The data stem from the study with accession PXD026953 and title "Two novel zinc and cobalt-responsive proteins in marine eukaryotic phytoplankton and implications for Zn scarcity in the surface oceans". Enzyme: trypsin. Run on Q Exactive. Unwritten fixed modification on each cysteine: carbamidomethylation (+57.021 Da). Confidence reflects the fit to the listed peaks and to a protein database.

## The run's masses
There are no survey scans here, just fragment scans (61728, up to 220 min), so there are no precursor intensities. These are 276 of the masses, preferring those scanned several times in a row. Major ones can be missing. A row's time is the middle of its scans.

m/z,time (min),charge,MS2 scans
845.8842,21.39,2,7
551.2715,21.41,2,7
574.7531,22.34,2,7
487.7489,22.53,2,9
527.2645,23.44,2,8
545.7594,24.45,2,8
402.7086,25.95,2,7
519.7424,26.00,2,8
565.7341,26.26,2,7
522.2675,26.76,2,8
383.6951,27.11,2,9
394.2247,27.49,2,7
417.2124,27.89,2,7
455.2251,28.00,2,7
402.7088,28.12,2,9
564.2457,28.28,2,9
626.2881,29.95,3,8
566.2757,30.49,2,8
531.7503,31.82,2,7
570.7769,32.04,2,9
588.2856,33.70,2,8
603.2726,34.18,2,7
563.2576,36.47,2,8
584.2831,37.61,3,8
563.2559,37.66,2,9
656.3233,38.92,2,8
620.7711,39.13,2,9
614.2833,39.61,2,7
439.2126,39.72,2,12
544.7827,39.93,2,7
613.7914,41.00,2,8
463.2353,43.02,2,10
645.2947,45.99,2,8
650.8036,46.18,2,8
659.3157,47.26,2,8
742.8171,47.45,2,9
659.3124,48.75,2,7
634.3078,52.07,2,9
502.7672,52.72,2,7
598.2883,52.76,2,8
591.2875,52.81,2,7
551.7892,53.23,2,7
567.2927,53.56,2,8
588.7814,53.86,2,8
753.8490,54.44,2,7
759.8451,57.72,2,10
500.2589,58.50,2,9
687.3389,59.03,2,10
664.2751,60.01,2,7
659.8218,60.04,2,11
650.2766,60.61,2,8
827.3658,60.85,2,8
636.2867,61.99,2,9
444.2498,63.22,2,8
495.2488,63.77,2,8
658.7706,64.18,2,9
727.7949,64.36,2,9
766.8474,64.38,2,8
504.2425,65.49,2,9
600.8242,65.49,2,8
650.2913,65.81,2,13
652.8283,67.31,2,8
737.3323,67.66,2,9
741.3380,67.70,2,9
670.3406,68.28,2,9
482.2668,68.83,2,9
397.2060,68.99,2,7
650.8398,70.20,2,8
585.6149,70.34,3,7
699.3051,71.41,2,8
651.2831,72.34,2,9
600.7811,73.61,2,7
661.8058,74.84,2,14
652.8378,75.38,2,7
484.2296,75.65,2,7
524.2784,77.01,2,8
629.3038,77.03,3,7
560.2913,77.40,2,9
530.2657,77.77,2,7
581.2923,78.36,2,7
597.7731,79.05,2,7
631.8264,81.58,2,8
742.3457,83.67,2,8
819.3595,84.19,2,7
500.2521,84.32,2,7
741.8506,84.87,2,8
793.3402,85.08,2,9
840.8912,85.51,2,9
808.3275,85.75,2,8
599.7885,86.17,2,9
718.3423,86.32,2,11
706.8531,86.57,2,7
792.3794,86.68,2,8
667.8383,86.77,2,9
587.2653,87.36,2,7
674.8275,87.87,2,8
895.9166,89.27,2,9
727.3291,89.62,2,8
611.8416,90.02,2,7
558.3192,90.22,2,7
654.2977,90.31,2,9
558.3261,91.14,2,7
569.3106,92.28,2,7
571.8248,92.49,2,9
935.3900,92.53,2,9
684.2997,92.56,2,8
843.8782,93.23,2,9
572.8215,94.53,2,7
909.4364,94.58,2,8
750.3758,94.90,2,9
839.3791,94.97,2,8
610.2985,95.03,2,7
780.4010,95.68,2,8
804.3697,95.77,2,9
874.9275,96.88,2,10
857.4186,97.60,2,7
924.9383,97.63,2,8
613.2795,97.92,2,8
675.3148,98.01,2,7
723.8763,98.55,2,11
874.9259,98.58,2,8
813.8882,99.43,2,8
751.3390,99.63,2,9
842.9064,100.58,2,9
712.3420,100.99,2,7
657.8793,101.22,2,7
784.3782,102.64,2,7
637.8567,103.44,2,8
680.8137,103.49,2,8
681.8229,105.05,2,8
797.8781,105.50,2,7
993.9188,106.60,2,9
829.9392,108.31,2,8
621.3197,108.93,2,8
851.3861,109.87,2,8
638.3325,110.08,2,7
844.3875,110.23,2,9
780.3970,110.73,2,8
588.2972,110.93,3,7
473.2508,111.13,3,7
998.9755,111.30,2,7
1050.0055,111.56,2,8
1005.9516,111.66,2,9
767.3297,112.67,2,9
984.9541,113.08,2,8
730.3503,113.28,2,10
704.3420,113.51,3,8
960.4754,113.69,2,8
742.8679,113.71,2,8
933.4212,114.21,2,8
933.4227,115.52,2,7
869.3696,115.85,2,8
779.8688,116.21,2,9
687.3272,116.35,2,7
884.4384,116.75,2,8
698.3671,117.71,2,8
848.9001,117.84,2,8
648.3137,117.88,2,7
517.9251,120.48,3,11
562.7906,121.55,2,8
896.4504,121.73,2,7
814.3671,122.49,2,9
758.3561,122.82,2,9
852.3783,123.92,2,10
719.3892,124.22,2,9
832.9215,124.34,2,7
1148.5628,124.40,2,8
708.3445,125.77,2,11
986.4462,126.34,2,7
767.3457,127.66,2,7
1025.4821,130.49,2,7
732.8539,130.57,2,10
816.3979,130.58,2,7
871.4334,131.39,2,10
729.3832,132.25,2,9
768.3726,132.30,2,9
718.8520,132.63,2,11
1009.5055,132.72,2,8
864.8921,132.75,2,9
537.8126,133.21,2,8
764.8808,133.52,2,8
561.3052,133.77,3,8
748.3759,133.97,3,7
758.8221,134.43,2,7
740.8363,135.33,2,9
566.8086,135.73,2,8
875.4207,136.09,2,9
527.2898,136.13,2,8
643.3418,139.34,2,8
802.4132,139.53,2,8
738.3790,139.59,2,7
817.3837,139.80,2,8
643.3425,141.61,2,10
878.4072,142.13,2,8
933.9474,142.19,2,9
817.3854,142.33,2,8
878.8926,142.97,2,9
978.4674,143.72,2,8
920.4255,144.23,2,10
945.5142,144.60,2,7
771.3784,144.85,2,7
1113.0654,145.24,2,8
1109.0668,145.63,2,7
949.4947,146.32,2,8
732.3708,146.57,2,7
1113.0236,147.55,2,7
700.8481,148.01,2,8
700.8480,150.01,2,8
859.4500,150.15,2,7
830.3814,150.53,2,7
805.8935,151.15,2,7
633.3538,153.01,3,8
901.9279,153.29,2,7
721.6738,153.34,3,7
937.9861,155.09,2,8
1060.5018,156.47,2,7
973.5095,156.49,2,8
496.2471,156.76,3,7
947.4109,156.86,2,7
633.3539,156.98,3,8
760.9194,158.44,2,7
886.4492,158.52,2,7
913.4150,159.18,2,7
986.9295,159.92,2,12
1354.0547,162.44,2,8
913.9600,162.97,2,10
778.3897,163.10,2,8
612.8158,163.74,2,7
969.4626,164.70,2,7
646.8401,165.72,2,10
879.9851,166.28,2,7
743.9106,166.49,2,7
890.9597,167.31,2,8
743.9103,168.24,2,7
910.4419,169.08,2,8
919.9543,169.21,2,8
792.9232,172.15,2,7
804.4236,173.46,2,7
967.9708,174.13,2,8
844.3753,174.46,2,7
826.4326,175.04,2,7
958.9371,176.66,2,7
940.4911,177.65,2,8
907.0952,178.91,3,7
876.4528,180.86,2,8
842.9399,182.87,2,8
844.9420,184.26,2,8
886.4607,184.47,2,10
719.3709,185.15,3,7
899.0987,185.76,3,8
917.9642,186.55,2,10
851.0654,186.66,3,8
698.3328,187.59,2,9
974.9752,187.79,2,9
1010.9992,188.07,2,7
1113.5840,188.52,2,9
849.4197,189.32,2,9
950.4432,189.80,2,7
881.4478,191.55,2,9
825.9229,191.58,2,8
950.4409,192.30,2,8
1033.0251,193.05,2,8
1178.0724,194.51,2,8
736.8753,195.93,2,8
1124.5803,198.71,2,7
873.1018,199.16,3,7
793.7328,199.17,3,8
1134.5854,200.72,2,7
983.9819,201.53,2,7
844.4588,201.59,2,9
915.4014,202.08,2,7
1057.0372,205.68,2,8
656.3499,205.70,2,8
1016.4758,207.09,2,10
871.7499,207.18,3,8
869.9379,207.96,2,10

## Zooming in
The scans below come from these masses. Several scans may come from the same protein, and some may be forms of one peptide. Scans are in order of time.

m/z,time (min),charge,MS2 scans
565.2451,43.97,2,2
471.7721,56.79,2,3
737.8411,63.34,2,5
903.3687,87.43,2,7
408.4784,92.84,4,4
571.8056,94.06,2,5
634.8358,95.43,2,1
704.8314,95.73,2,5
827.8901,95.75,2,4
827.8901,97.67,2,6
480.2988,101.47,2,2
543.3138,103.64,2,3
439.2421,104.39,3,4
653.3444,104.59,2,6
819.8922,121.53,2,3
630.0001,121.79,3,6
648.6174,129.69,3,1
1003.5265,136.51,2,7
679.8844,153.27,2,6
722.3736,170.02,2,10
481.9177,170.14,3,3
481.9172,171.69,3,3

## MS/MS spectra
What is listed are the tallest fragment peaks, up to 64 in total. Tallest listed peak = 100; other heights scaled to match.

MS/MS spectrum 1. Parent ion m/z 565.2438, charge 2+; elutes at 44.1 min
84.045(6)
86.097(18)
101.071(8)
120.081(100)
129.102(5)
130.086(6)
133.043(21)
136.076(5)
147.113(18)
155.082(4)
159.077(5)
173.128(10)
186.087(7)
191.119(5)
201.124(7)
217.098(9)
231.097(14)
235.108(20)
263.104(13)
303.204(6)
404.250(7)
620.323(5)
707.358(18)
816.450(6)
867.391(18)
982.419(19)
Putative peptide: FDCSSETGVK
How sure: 99%
From: Chalcone isomerase domain-containing protein (THAPSDRAFT_1254, B8BQE2, Thalassiosira pseudonana)
Peak labels:
y1 147.113
y3 303.204
y4 404.250
y6 620.323
y7 707.358
y8 867.391
y9 982.419
b2 263.104
y1-H2O 129.102
y1-NH3 130.086
a2 235.108
int TG 159.077
int ET 231.097
imm. E-H2O 84.045
imm. F 120.081
imm. C(cam) 133.043

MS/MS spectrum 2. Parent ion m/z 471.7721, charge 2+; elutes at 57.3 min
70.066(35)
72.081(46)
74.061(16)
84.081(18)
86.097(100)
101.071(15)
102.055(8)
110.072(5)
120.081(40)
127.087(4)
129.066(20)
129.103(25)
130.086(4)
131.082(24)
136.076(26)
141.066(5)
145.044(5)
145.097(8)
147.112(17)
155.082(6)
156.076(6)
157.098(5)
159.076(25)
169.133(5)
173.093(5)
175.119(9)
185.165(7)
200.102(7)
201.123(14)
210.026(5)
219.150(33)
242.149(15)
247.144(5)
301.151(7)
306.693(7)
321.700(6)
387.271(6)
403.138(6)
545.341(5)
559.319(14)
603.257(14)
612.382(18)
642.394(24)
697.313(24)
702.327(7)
Putative peptide: GAATPGTVLR
How sure: 99%
From: Chalcone isomerase domain-containing protein (THAPSDRAFT_1254, B8BQE2, Thalassiosira pseudonana)
Peak labels:
y1 175.119
y3 387.271
y5 545.341
y6 642.394
y6(2+) 321.700
b2 129.066
b3 200.102
b4 301.151
a2 101.071
imm. P 70.066
imm. V 72.081
imm. T 74.061
imm. L/I 86.097

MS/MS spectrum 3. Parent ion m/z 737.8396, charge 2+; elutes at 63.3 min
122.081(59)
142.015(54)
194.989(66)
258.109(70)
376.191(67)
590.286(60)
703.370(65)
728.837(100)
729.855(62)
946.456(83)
Putative peptide: QEAAENELDVSNR
How sure: 90%
From: Sulfolipid biosynthesis protein (SQDB1, B8C7K5, Thalassiosira pseudonana)
Peak labels:
y3 376.191
y5 590.286
y6 703.370
y8 946.456
b2 258.109
parent-H2O(2+) 728.837

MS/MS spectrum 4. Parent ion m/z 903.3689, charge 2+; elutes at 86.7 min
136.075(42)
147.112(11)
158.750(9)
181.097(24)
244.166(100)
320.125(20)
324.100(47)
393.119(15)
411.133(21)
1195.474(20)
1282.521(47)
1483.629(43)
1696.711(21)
Putative peptide: YCSLSCGTCDQMVPK
How sure: 90%
From: Spermidine synthase (THAPSDRAFT_21371, B8BUZ5, Thalassiosira pseudonana)
Peak labels:
y1 147.112
y2 244.166
y10 1195.474
y11 1282.521
b2 324.100
b3 411.133
b3-H2O 393.119
imm. Y 136.075

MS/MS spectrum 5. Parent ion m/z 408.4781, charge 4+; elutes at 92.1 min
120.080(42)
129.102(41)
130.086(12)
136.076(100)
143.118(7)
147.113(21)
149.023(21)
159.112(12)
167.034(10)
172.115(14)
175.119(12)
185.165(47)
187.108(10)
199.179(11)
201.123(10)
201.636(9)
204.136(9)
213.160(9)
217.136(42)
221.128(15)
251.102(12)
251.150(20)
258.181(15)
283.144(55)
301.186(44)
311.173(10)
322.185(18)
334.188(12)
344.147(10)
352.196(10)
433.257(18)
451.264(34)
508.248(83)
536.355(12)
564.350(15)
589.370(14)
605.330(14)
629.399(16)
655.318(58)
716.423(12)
Putative peptide: IHTVLISTQHAEPGK
How sure: 99%
From: methionine adenosyltransferase (AMS1, B8BY55, Thalassiosira pseudonana)
Peak labels:
y1 147.113
y2 204.136
y3 301.186
b2 251.150
b3 352.196
b4 451.264
b5 564.350
b8(2+) 433.257
y1-H2O 129.102
y1-NH3 130.086
y2-NH3 187.108
b3-H2O 334.188
a5 536.355

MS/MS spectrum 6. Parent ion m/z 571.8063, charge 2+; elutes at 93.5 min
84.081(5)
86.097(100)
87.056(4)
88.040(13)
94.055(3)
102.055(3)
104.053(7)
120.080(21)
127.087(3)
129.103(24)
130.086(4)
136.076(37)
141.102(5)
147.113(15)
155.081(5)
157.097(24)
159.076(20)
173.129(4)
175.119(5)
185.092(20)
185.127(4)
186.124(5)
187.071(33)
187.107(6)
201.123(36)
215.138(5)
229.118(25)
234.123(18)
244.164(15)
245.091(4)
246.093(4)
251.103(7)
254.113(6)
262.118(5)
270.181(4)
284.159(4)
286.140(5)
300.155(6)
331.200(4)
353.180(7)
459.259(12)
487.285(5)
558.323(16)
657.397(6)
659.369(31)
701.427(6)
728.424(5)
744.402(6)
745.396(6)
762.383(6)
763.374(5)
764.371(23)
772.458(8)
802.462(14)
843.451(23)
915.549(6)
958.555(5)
Putative peptide: DALDAVVAGSPK
How sure: 99%
From: Spermidine synthase (THAPSDRAFT_21371, B8BUZ5, Thalassiosira pseudonana)
Peak labels:
y1 147.113
y2 244.164
y3 331.200
y5 459.259
y6 558.323
y7 657.397
y8 728.424
y9 843.451
b2 187.071
b3 300.155
y1-H2O 129.103
y1-NH3 130.086
a1 88.040
a2 159.076
int AVV 270.181
int DAV 286.140
imm. K-NH3 84.081
imm. L/I 86.097

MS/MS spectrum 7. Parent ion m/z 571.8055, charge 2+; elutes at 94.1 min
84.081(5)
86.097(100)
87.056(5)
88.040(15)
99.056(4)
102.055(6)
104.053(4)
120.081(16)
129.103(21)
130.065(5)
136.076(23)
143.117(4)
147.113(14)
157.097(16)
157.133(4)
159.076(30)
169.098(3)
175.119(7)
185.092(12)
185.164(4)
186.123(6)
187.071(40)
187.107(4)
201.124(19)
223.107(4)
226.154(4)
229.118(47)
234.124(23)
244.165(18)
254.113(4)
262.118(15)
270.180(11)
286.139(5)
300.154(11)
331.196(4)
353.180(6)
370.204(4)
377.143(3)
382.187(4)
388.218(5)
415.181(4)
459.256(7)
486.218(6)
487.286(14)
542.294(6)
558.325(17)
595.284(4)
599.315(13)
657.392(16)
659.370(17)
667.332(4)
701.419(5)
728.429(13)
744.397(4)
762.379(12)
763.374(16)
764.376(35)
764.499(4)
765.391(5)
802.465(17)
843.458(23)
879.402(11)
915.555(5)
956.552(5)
The same precursor as scan 6. Shared peaks include scan 6's y1, y2, y3, y5, y6, y7, y8 and y9.
Putative peptide: DALDAVVAGSPK
How sure: 99%
From: Spermidine synthase (THAPSDRAFT_21371, B8BUZ5, Thalassiosira pseudonana)
Peak labels:
y1 147.113
y2 244.165
y3 331.196
y4 388.218
y5 459.256
y6 558.325
y7 657.392
y8 728.429
y9 843.458
b2 187.071
b3 300.154
b4 415.181
b5 486.218
y1-H2O 129.103
y2-H2O 226.154
y4-H2O 370.204
a1 88.040
a2 159.076
int SP-CO 157.097
int SP 185.092
int LD-CO 201.124
int LD 229.118
int AVV 270.180
int DAV 286.139
imm. K-NH3 84.081
imm. L/I 86.097

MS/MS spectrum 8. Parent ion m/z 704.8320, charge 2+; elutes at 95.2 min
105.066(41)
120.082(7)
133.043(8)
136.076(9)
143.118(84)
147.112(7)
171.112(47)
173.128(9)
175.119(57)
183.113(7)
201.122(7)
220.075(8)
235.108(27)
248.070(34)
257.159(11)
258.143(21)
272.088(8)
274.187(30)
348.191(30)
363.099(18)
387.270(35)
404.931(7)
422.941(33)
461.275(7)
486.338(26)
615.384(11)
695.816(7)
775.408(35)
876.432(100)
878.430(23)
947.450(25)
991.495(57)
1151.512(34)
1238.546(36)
Putative peptide: GLSCDTCEVLVR
How sure: 99%
From: methionine adenosyltransferase (AMS1, B8BY55, Thalassiosira pseudonana)
Peak labels:
y1 175.119
y2 274.187
y3 387.270
y4 486.338
y5 615.384
y6 775.408
y8 991.495
y9 1151.512
y10 1238.546
b2 171.112
b3 258.143
y2-NH3 257.159
a2 143.118
parent-H2O(2+) 695.816
int LS-CO 173.128
int LS-H2O 183.113
int LS 201.122
int SC-CO 220.075
int SC 248.070
imm. C(cam) 133.043

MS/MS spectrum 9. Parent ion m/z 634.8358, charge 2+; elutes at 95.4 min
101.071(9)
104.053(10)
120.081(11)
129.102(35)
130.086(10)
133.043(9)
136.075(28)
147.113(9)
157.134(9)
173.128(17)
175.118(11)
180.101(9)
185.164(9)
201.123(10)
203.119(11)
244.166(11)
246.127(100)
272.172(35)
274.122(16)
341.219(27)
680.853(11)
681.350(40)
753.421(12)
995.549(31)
Putative peptide: CIEIAINNPPK
How sure: 99%
From: Sulfolipid biosynthesis protein (SQDB1, B8C7K5, Thalassiosira pseudonana)
Peak labels:
y1 147.113
y2 244.166
y3 341.219
y7 753.421
y9 995.549
b2 274.122
y1-H2O 129.102
y1-NH3 130.086
a1 133.043
a2 246.127

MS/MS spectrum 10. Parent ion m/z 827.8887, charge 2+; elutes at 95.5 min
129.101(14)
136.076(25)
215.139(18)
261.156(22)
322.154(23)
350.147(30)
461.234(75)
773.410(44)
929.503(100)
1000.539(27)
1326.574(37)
Putative peptide: YASM[Oxidation]DAAGVAAAVAENK
How sure: 90%
From: methionine adenosyltransferase (AMS1, B8BY55, Thalassiosira pseudonana)
Peak labels:
y2 261.156
y4 461.234
y8 773.410
y10 929.503
y11 1000.539
y1-H2O 129.101
imm. Y 136.076

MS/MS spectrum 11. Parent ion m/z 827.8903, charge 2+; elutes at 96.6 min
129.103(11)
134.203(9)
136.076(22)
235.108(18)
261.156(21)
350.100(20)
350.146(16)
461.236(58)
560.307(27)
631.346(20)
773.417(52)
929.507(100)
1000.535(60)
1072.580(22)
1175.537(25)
Same precursor as scan 10. The peaks in common include scan 10's y2, y4, y8, y10 and y11.
Putative peptide: YASM[Oxidation]DAAGVAAAVAENK
How sure: 99%
From: methionine adenosyltransferase (AMS1, B8BY55, Thalassiosira pseudonana)
Peak labels:
y2 261.156
y4 461.236
y5 560.307
y6 631.346
y8 773.417
y10 929.507
y11 1000.535
b2 235.108
y1-H2O 129.103
int SM[Oxidation]D 350.100
imm. Y 136.076

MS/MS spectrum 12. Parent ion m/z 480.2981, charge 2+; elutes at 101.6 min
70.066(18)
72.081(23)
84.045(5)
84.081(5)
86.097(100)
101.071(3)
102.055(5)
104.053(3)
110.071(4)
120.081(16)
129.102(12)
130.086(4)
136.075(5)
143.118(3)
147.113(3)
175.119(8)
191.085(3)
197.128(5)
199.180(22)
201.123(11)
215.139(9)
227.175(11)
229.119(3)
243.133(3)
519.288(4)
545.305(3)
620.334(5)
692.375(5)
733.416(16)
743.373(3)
Putative peptide: unassigned

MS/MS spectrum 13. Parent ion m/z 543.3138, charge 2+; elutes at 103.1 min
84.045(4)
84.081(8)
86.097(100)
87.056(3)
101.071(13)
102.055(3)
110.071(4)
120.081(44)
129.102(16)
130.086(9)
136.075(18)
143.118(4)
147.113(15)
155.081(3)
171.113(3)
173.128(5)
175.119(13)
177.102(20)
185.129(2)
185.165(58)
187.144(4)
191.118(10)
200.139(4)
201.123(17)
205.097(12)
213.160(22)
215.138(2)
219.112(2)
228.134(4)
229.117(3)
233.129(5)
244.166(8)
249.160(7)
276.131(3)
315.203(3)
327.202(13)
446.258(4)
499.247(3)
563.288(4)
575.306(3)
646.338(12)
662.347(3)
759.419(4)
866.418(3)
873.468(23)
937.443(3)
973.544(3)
Putative peptide: IVNLAEAVEK
How sure: 99%
From: Spermidine synthase (THAPSDRAFT_21371, B8BUZ5, Thalassiosira pseudonana)
Peak labels:
y1 147.113
y4 446.258
y5 575.306
y6 646.338
y7 759.419
y8 873.468
b2 213.160
b3 327.202
y1-H2O 129.102
y1-NH3 130.086
a2 185.165
int AV-CO 143.118
int AV 171.113
int LA 185.129
int NL-CO 200.139
int VE-CO 201.123
int NL 228.134
int VE 229.117
imm. E-H2O 84.045
imm. K-NH3 84.081
imm. L/I 86.097
imm. N 87.056
imm. E 102.055

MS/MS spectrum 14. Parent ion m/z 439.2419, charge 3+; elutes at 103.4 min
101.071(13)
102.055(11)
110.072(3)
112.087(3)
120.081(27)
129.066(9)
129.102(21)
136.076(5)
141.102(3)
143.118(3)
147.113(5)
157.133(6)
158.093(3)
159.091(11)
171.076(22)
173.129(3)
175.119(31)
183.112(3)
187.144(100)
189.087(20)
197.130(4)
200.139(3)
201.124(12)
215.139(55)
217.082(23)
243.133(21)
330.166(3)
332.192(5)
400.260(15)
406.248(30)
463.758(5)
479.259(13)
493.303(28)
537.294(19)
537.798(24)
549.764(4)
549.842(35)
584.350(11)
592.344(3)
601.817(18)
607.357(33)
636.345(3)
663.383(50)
Putative peptide: LEFDARPGALAR
How sure: 99%
From: methionine adenosyltransferase (AMS1, B8BY55, Thalassiosira pseudonana)
Peak labels:
y1 175.119
y6 584.350
y8(2+) 406.248
y9(2+) 463.758
y10(2+) 537.294
y11(2+) 601.817
b2 243.133
y1-NH3 158.093
a2 215.139
imm. E 102.055
imm. R-NH3 112.087
imm. F 120.081
y10(2+) isotope 537.798

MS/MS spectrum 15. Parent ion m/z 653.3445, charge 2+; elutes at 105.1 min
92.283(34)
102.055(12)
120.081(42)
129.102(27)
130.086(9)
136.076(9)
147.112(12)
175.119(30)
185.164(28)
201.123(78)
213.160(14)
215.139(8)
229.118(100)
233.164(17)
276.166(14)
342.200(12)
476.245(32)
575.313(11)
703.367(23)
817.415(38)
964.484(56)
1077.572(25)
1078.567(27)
Putative peptide: VEIFNQVAETR
How sure: 99%
From: Sulfolipid biosynthesis protein (SQDB1, B8C7K5, Thalassiosira pseudonana)
Peak labels:
y1 175.119
y2 276.166
y4 476.245
y5 575.313
y6 703.367
y7 817.415
y8 964.484
y9 1077.572
b2 229.118
b3 342.200
a2 201.123
imm. E 102.055
imm. F 120.081
y9 isotope 1078.567

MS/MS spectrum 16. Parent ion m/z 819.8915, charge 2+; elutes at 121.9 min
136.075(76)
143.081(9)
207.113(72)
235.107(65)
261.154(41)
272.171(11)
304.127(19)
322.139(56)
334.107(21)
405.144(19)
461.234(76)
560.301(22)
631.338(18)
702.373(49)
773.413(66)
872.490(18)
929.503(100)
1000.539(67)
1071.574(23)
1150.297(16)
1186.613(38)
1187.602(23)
Against scan 10, this peptide measures about 15.99 Da lighter. Shared peaks include that scan's y2, y4, y8, y10 and y11.
Putative peptide: YASMDAAGVAAAVAENK
How sure: 99%
From: methionine adenosyltransferase (AMS1, B8BY55, Thalassiosira pseudonana)
Peak labels:
y2 261.154
y4 461.234
y5 560.301
y6 631.338
y7 702.373
y8 773.413
y10 929.503
y11 1000.539
y12 1071.574
y13 1186.613
b2 235.107
b3 322.139
b3-H2O 304.127
a2 207.113
int AA 143.081
int SMD 334.107
int ASMD 405.144
imm. Y 136.075

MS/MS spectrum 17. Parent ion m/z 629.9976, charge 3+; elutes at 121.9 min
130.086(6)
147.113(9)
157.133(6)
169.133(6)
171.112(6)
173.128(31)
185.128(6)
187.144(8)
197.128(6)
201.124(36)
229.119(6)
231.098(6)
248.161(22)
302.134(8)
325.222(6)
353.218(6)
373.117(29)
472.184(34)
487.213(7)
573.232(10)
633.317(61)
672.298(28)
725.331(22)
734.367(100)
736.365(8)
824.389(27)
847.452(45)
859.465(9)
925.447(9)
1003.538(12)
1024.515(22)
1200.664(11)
Putative peptide: none found

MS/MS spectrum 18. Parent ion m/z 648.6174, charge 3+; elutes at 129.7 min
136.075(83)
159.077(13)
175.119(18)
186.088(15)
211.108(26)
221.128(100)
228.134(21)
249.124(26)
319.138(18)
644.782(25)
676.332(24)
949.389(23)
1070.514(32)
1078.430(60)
Putative peptide: TFEYNPLEDEEEHYK selected as M+1
How sure: 90%
From: Spermidine synthase (THAPSDRAFT_21371, B8BUZ5, Thalassiosira pseudonana)
Peak labels:
y7 949.389
y8 1078.430
y10(2+) 644.782
b2 249.124
a2 221.128
imm. Y 136.075

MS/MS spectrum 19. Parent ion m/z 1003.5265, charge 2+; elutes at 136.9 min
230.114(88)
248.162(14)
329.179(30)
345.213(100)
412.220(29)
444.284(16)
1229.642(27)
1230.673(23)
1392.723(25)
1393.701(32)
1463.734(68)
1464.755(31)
Putative peptide: TQVTIAYDQLADGSVVPTK
How sure: 90%
From: methionine adenosyltransferase (AMS1, B8BY55, Thalassiosira pseudonana)
Peak labels:
y2 248.162
y3 345.213
y4 444.284
y12 1229.642
y13 1392.723
y14 1463.734
b2 230.114
b3 329.179
b4-H2O 412.220

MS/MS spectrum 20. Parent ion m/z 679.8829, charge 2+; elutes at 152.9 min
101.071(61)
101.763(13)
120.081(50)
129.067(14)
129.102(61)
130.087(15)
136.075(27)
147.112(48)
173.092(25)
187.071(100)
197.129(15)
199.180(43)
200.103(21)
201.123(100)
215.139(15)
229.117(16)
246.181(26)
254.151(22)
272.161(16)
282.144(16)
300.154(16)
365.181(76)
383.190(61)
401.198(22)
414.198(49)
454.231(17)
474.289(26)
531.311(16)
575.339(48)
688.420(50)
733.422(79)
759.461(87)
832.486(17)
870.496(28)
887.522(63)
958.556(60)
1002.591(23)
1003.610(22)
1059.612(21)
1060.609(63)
Putative peptide: EGLTAQAITDIVK
How sure: 99%
From: methionine adenosyltransferase (AMS1, B8BY55, Thalassiosira pseudonana)
Peak labels:
y1 147.112
y2 246.181
y4 474.289
y5 575.339
y6 688.420
y7 759.461
y8 887.522
y9 958.556
y10 1059.612
b2 187.071
b3 300.154
b4 401.198
y1-H2O 129.102
y1-NH3 130.087
y8-NH3 870.496
b3-H2O 282.144
b4-H2O 383.190
b5-H2O 454.231
a3 272.161
int TA 173.092
int LT-H2O 197.129
int AQ 200.103
int DI-CO 201.123
int LT 215.139
int DI 229.117
imm. Q 101.071

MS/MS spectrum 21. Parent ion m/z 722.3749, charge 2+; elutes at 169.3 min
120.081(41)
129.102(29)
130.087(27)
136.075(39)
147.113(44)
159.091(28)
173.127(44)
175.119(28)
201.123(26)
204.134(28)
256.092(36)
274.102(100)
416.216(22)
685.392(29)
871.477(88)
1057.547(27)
Putative peptide: DGTLWWLRPDGK
How sure: 99%
From: methionine adenosyltransferase (AMS1, B8BY55, Thalassiosira pseudonana)
Peak labels:
y1 147.113
y2 204.134
y4 416.216
y6 685.392
y7 871.477
y8 1057.547
b3 274.102
y1-H2O 129.102
y1-NH3 130.087
b3-H2O 256.092
imm. W 159.091

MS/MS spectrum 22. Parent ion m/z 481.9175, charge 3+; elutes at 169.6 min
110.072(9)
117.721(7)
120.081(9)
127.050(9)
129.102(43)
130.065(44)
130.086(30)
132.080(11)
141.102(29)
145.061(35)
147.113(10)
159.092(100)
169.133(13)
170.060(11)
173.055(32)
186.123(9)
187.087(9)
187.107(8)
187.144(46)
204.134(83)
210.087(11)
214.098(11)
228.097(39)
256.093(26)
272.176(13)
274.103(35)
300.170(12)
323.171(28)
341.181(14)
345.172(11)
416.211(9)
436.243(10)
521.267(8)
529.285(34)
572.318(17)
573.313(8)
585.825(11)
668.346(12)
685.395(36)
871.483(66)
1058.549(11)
The same neutral mass as scan 21, at another charge and at about the same time. The peaks in common include that scan's b3, y1, y2, y4, y6 and y7.
Putative peptide: DGTLWWLRPDGK
How sure: 99%
From: methionine adenosyltransferase (AMS1, B8BY55, Thalassiosira pseudonana)
Peak labels:
y1 147.113
y2 204.134
y4 416.211
y5 572.318
y6 685.395
y7 871.483
y7(2+) 436.243
y8(2+) 529.285
y9(2+) 585.825
b2 173.055
b3 274.103
y1-H2O 129.102
y1-NH3 130.086
y2-H2O 186.123
y2-NH3 187.107
b3-H2O 256.093
a2 145.061
int LW-CO 272.176
int LW 300.170
imm. W 159.092

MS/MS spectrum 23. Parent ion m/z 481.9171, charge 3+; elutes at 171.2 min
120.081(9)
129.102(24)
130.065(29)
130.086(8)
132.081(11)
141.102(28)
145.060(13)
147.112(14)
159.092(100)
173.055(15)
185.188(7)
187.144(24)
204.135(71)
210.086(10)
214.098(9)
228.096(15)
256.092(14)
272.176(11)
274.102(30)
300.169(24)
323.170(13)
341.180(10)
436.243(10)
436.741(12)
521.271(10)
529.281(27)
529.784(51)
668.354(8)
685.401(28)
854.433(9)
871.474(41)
The same precursor as scan 22, but 2 min later. The peaks in common include scan 22's b2, b3, y1, y2, y6, y7, y7(2+) and y8(2+).
Putative peptide: DGTLWWLRPDGK
How sure: 99%
From: methionine adenosyltransferase (AMS1, B8BY55, Thalassiosira pseudonana)
Peak labels:
y1 147.112
y2 204.135
y6 685.401
y7 871.474
y7(2+) 436.243
y8(2+) 529.281
b2 173.055
b3 274.102
y1-H2O 129.102
y1-NH3 130.086
b3-H2O 256.092
a2 145.060
int LW-CO 272.176
int LW 300.169
imm. W 159.092

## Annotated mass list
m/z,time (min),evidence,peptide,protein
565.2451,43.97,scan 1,FDCSSETGVK,Chalcone isomerase domain-containing protein (B8BQE2)
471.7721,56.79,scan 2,GAATPGTVLR,Chalcone isomerase domain-containing protein (B8BQE2)
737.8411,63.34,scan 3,QEAAENELDVSNR,SQDB1
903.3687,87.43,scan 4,YCSLSCGTCDQMVPK,Spermidine synthase (B8BUZ5)
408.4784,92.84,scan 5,IHTVLISTQHAEPGK,AMS1
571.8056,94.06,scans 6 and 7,DALDAVVAGSPK,Spermidine synthase (B8BUZ5)
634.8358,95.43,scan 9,CIEIAINNPPK,SQDB1
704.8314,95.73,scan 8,GLSCDTCEVLVR,AMS1
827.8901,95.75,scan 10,YASM[Oxidation]DAAGVAAAVAENK,AMS1
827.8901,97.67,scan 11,YASM[Oxidation]DAAGVAAAVAENK,AMS1
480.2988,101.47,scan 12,unknown,-
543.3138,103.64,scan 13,IVNLAEAVEK,Spermidine synthase (B8BUZ5)
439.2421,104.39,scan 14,LEFDARPGALAR,AMS1
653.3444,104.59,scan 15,VEIFNQVAETR,SQDB1
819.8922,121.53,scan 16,YASMDAAGVAAAVAENK,AMS1
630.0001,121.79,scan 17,unknown,-
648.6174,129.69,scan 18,TFEYNPLEDEEEHYK selected as M+1,Spermidine synthase (B8BUZ5)
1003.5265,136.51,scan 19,TQVTIAYDQLADGSVVPTK,AMS1
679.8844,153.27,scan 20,EGLTAQAITDIVK,AMS1
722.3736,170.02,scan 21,DGTLWWLRPDGK,AMS1
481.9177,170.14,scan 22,DGTLWWLRPDGK,AMS1
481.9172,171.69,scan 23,DGTLWWLRPDGK,AMS1

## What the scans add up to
- Scans 1 and 2: 2 peptides of Chalcone isomerase domain-containing protein (THAPSDRAFT_1254, B8BQE2, Thalassiosira pseudonana). These scans cover residues 150-169 of its 211 residues.
- Scans 3, 9 and 15: 3 peptides of Sulfolipid biosynthesis protein (SQDB1, B8C7K5, Thalassiosira pseudonana). These scans cover residues 337-347, 352-362 and 387-399 of its 462 residues.
- Scans 4, 6, 7, 13 and 18: 4 peptides of Spermidine synthase (THAPSDRAFT_21371, B8BUZ5, Thalassiosira pseudonana). These scans cover residues 331-345, 724-733, 806-817 and 955-969 of its 970 residues.
- Scans 5, 8, 10, 11, 14, 16, 19, 20, 21, 22 and 23: 7 peptides of methionine adenosyltransferase (AMS1, B8BY55, Thalassiosira pseudonana). These scans cover residues 95-106, 167-212, 374-398 and 440-456 of its 465 residues.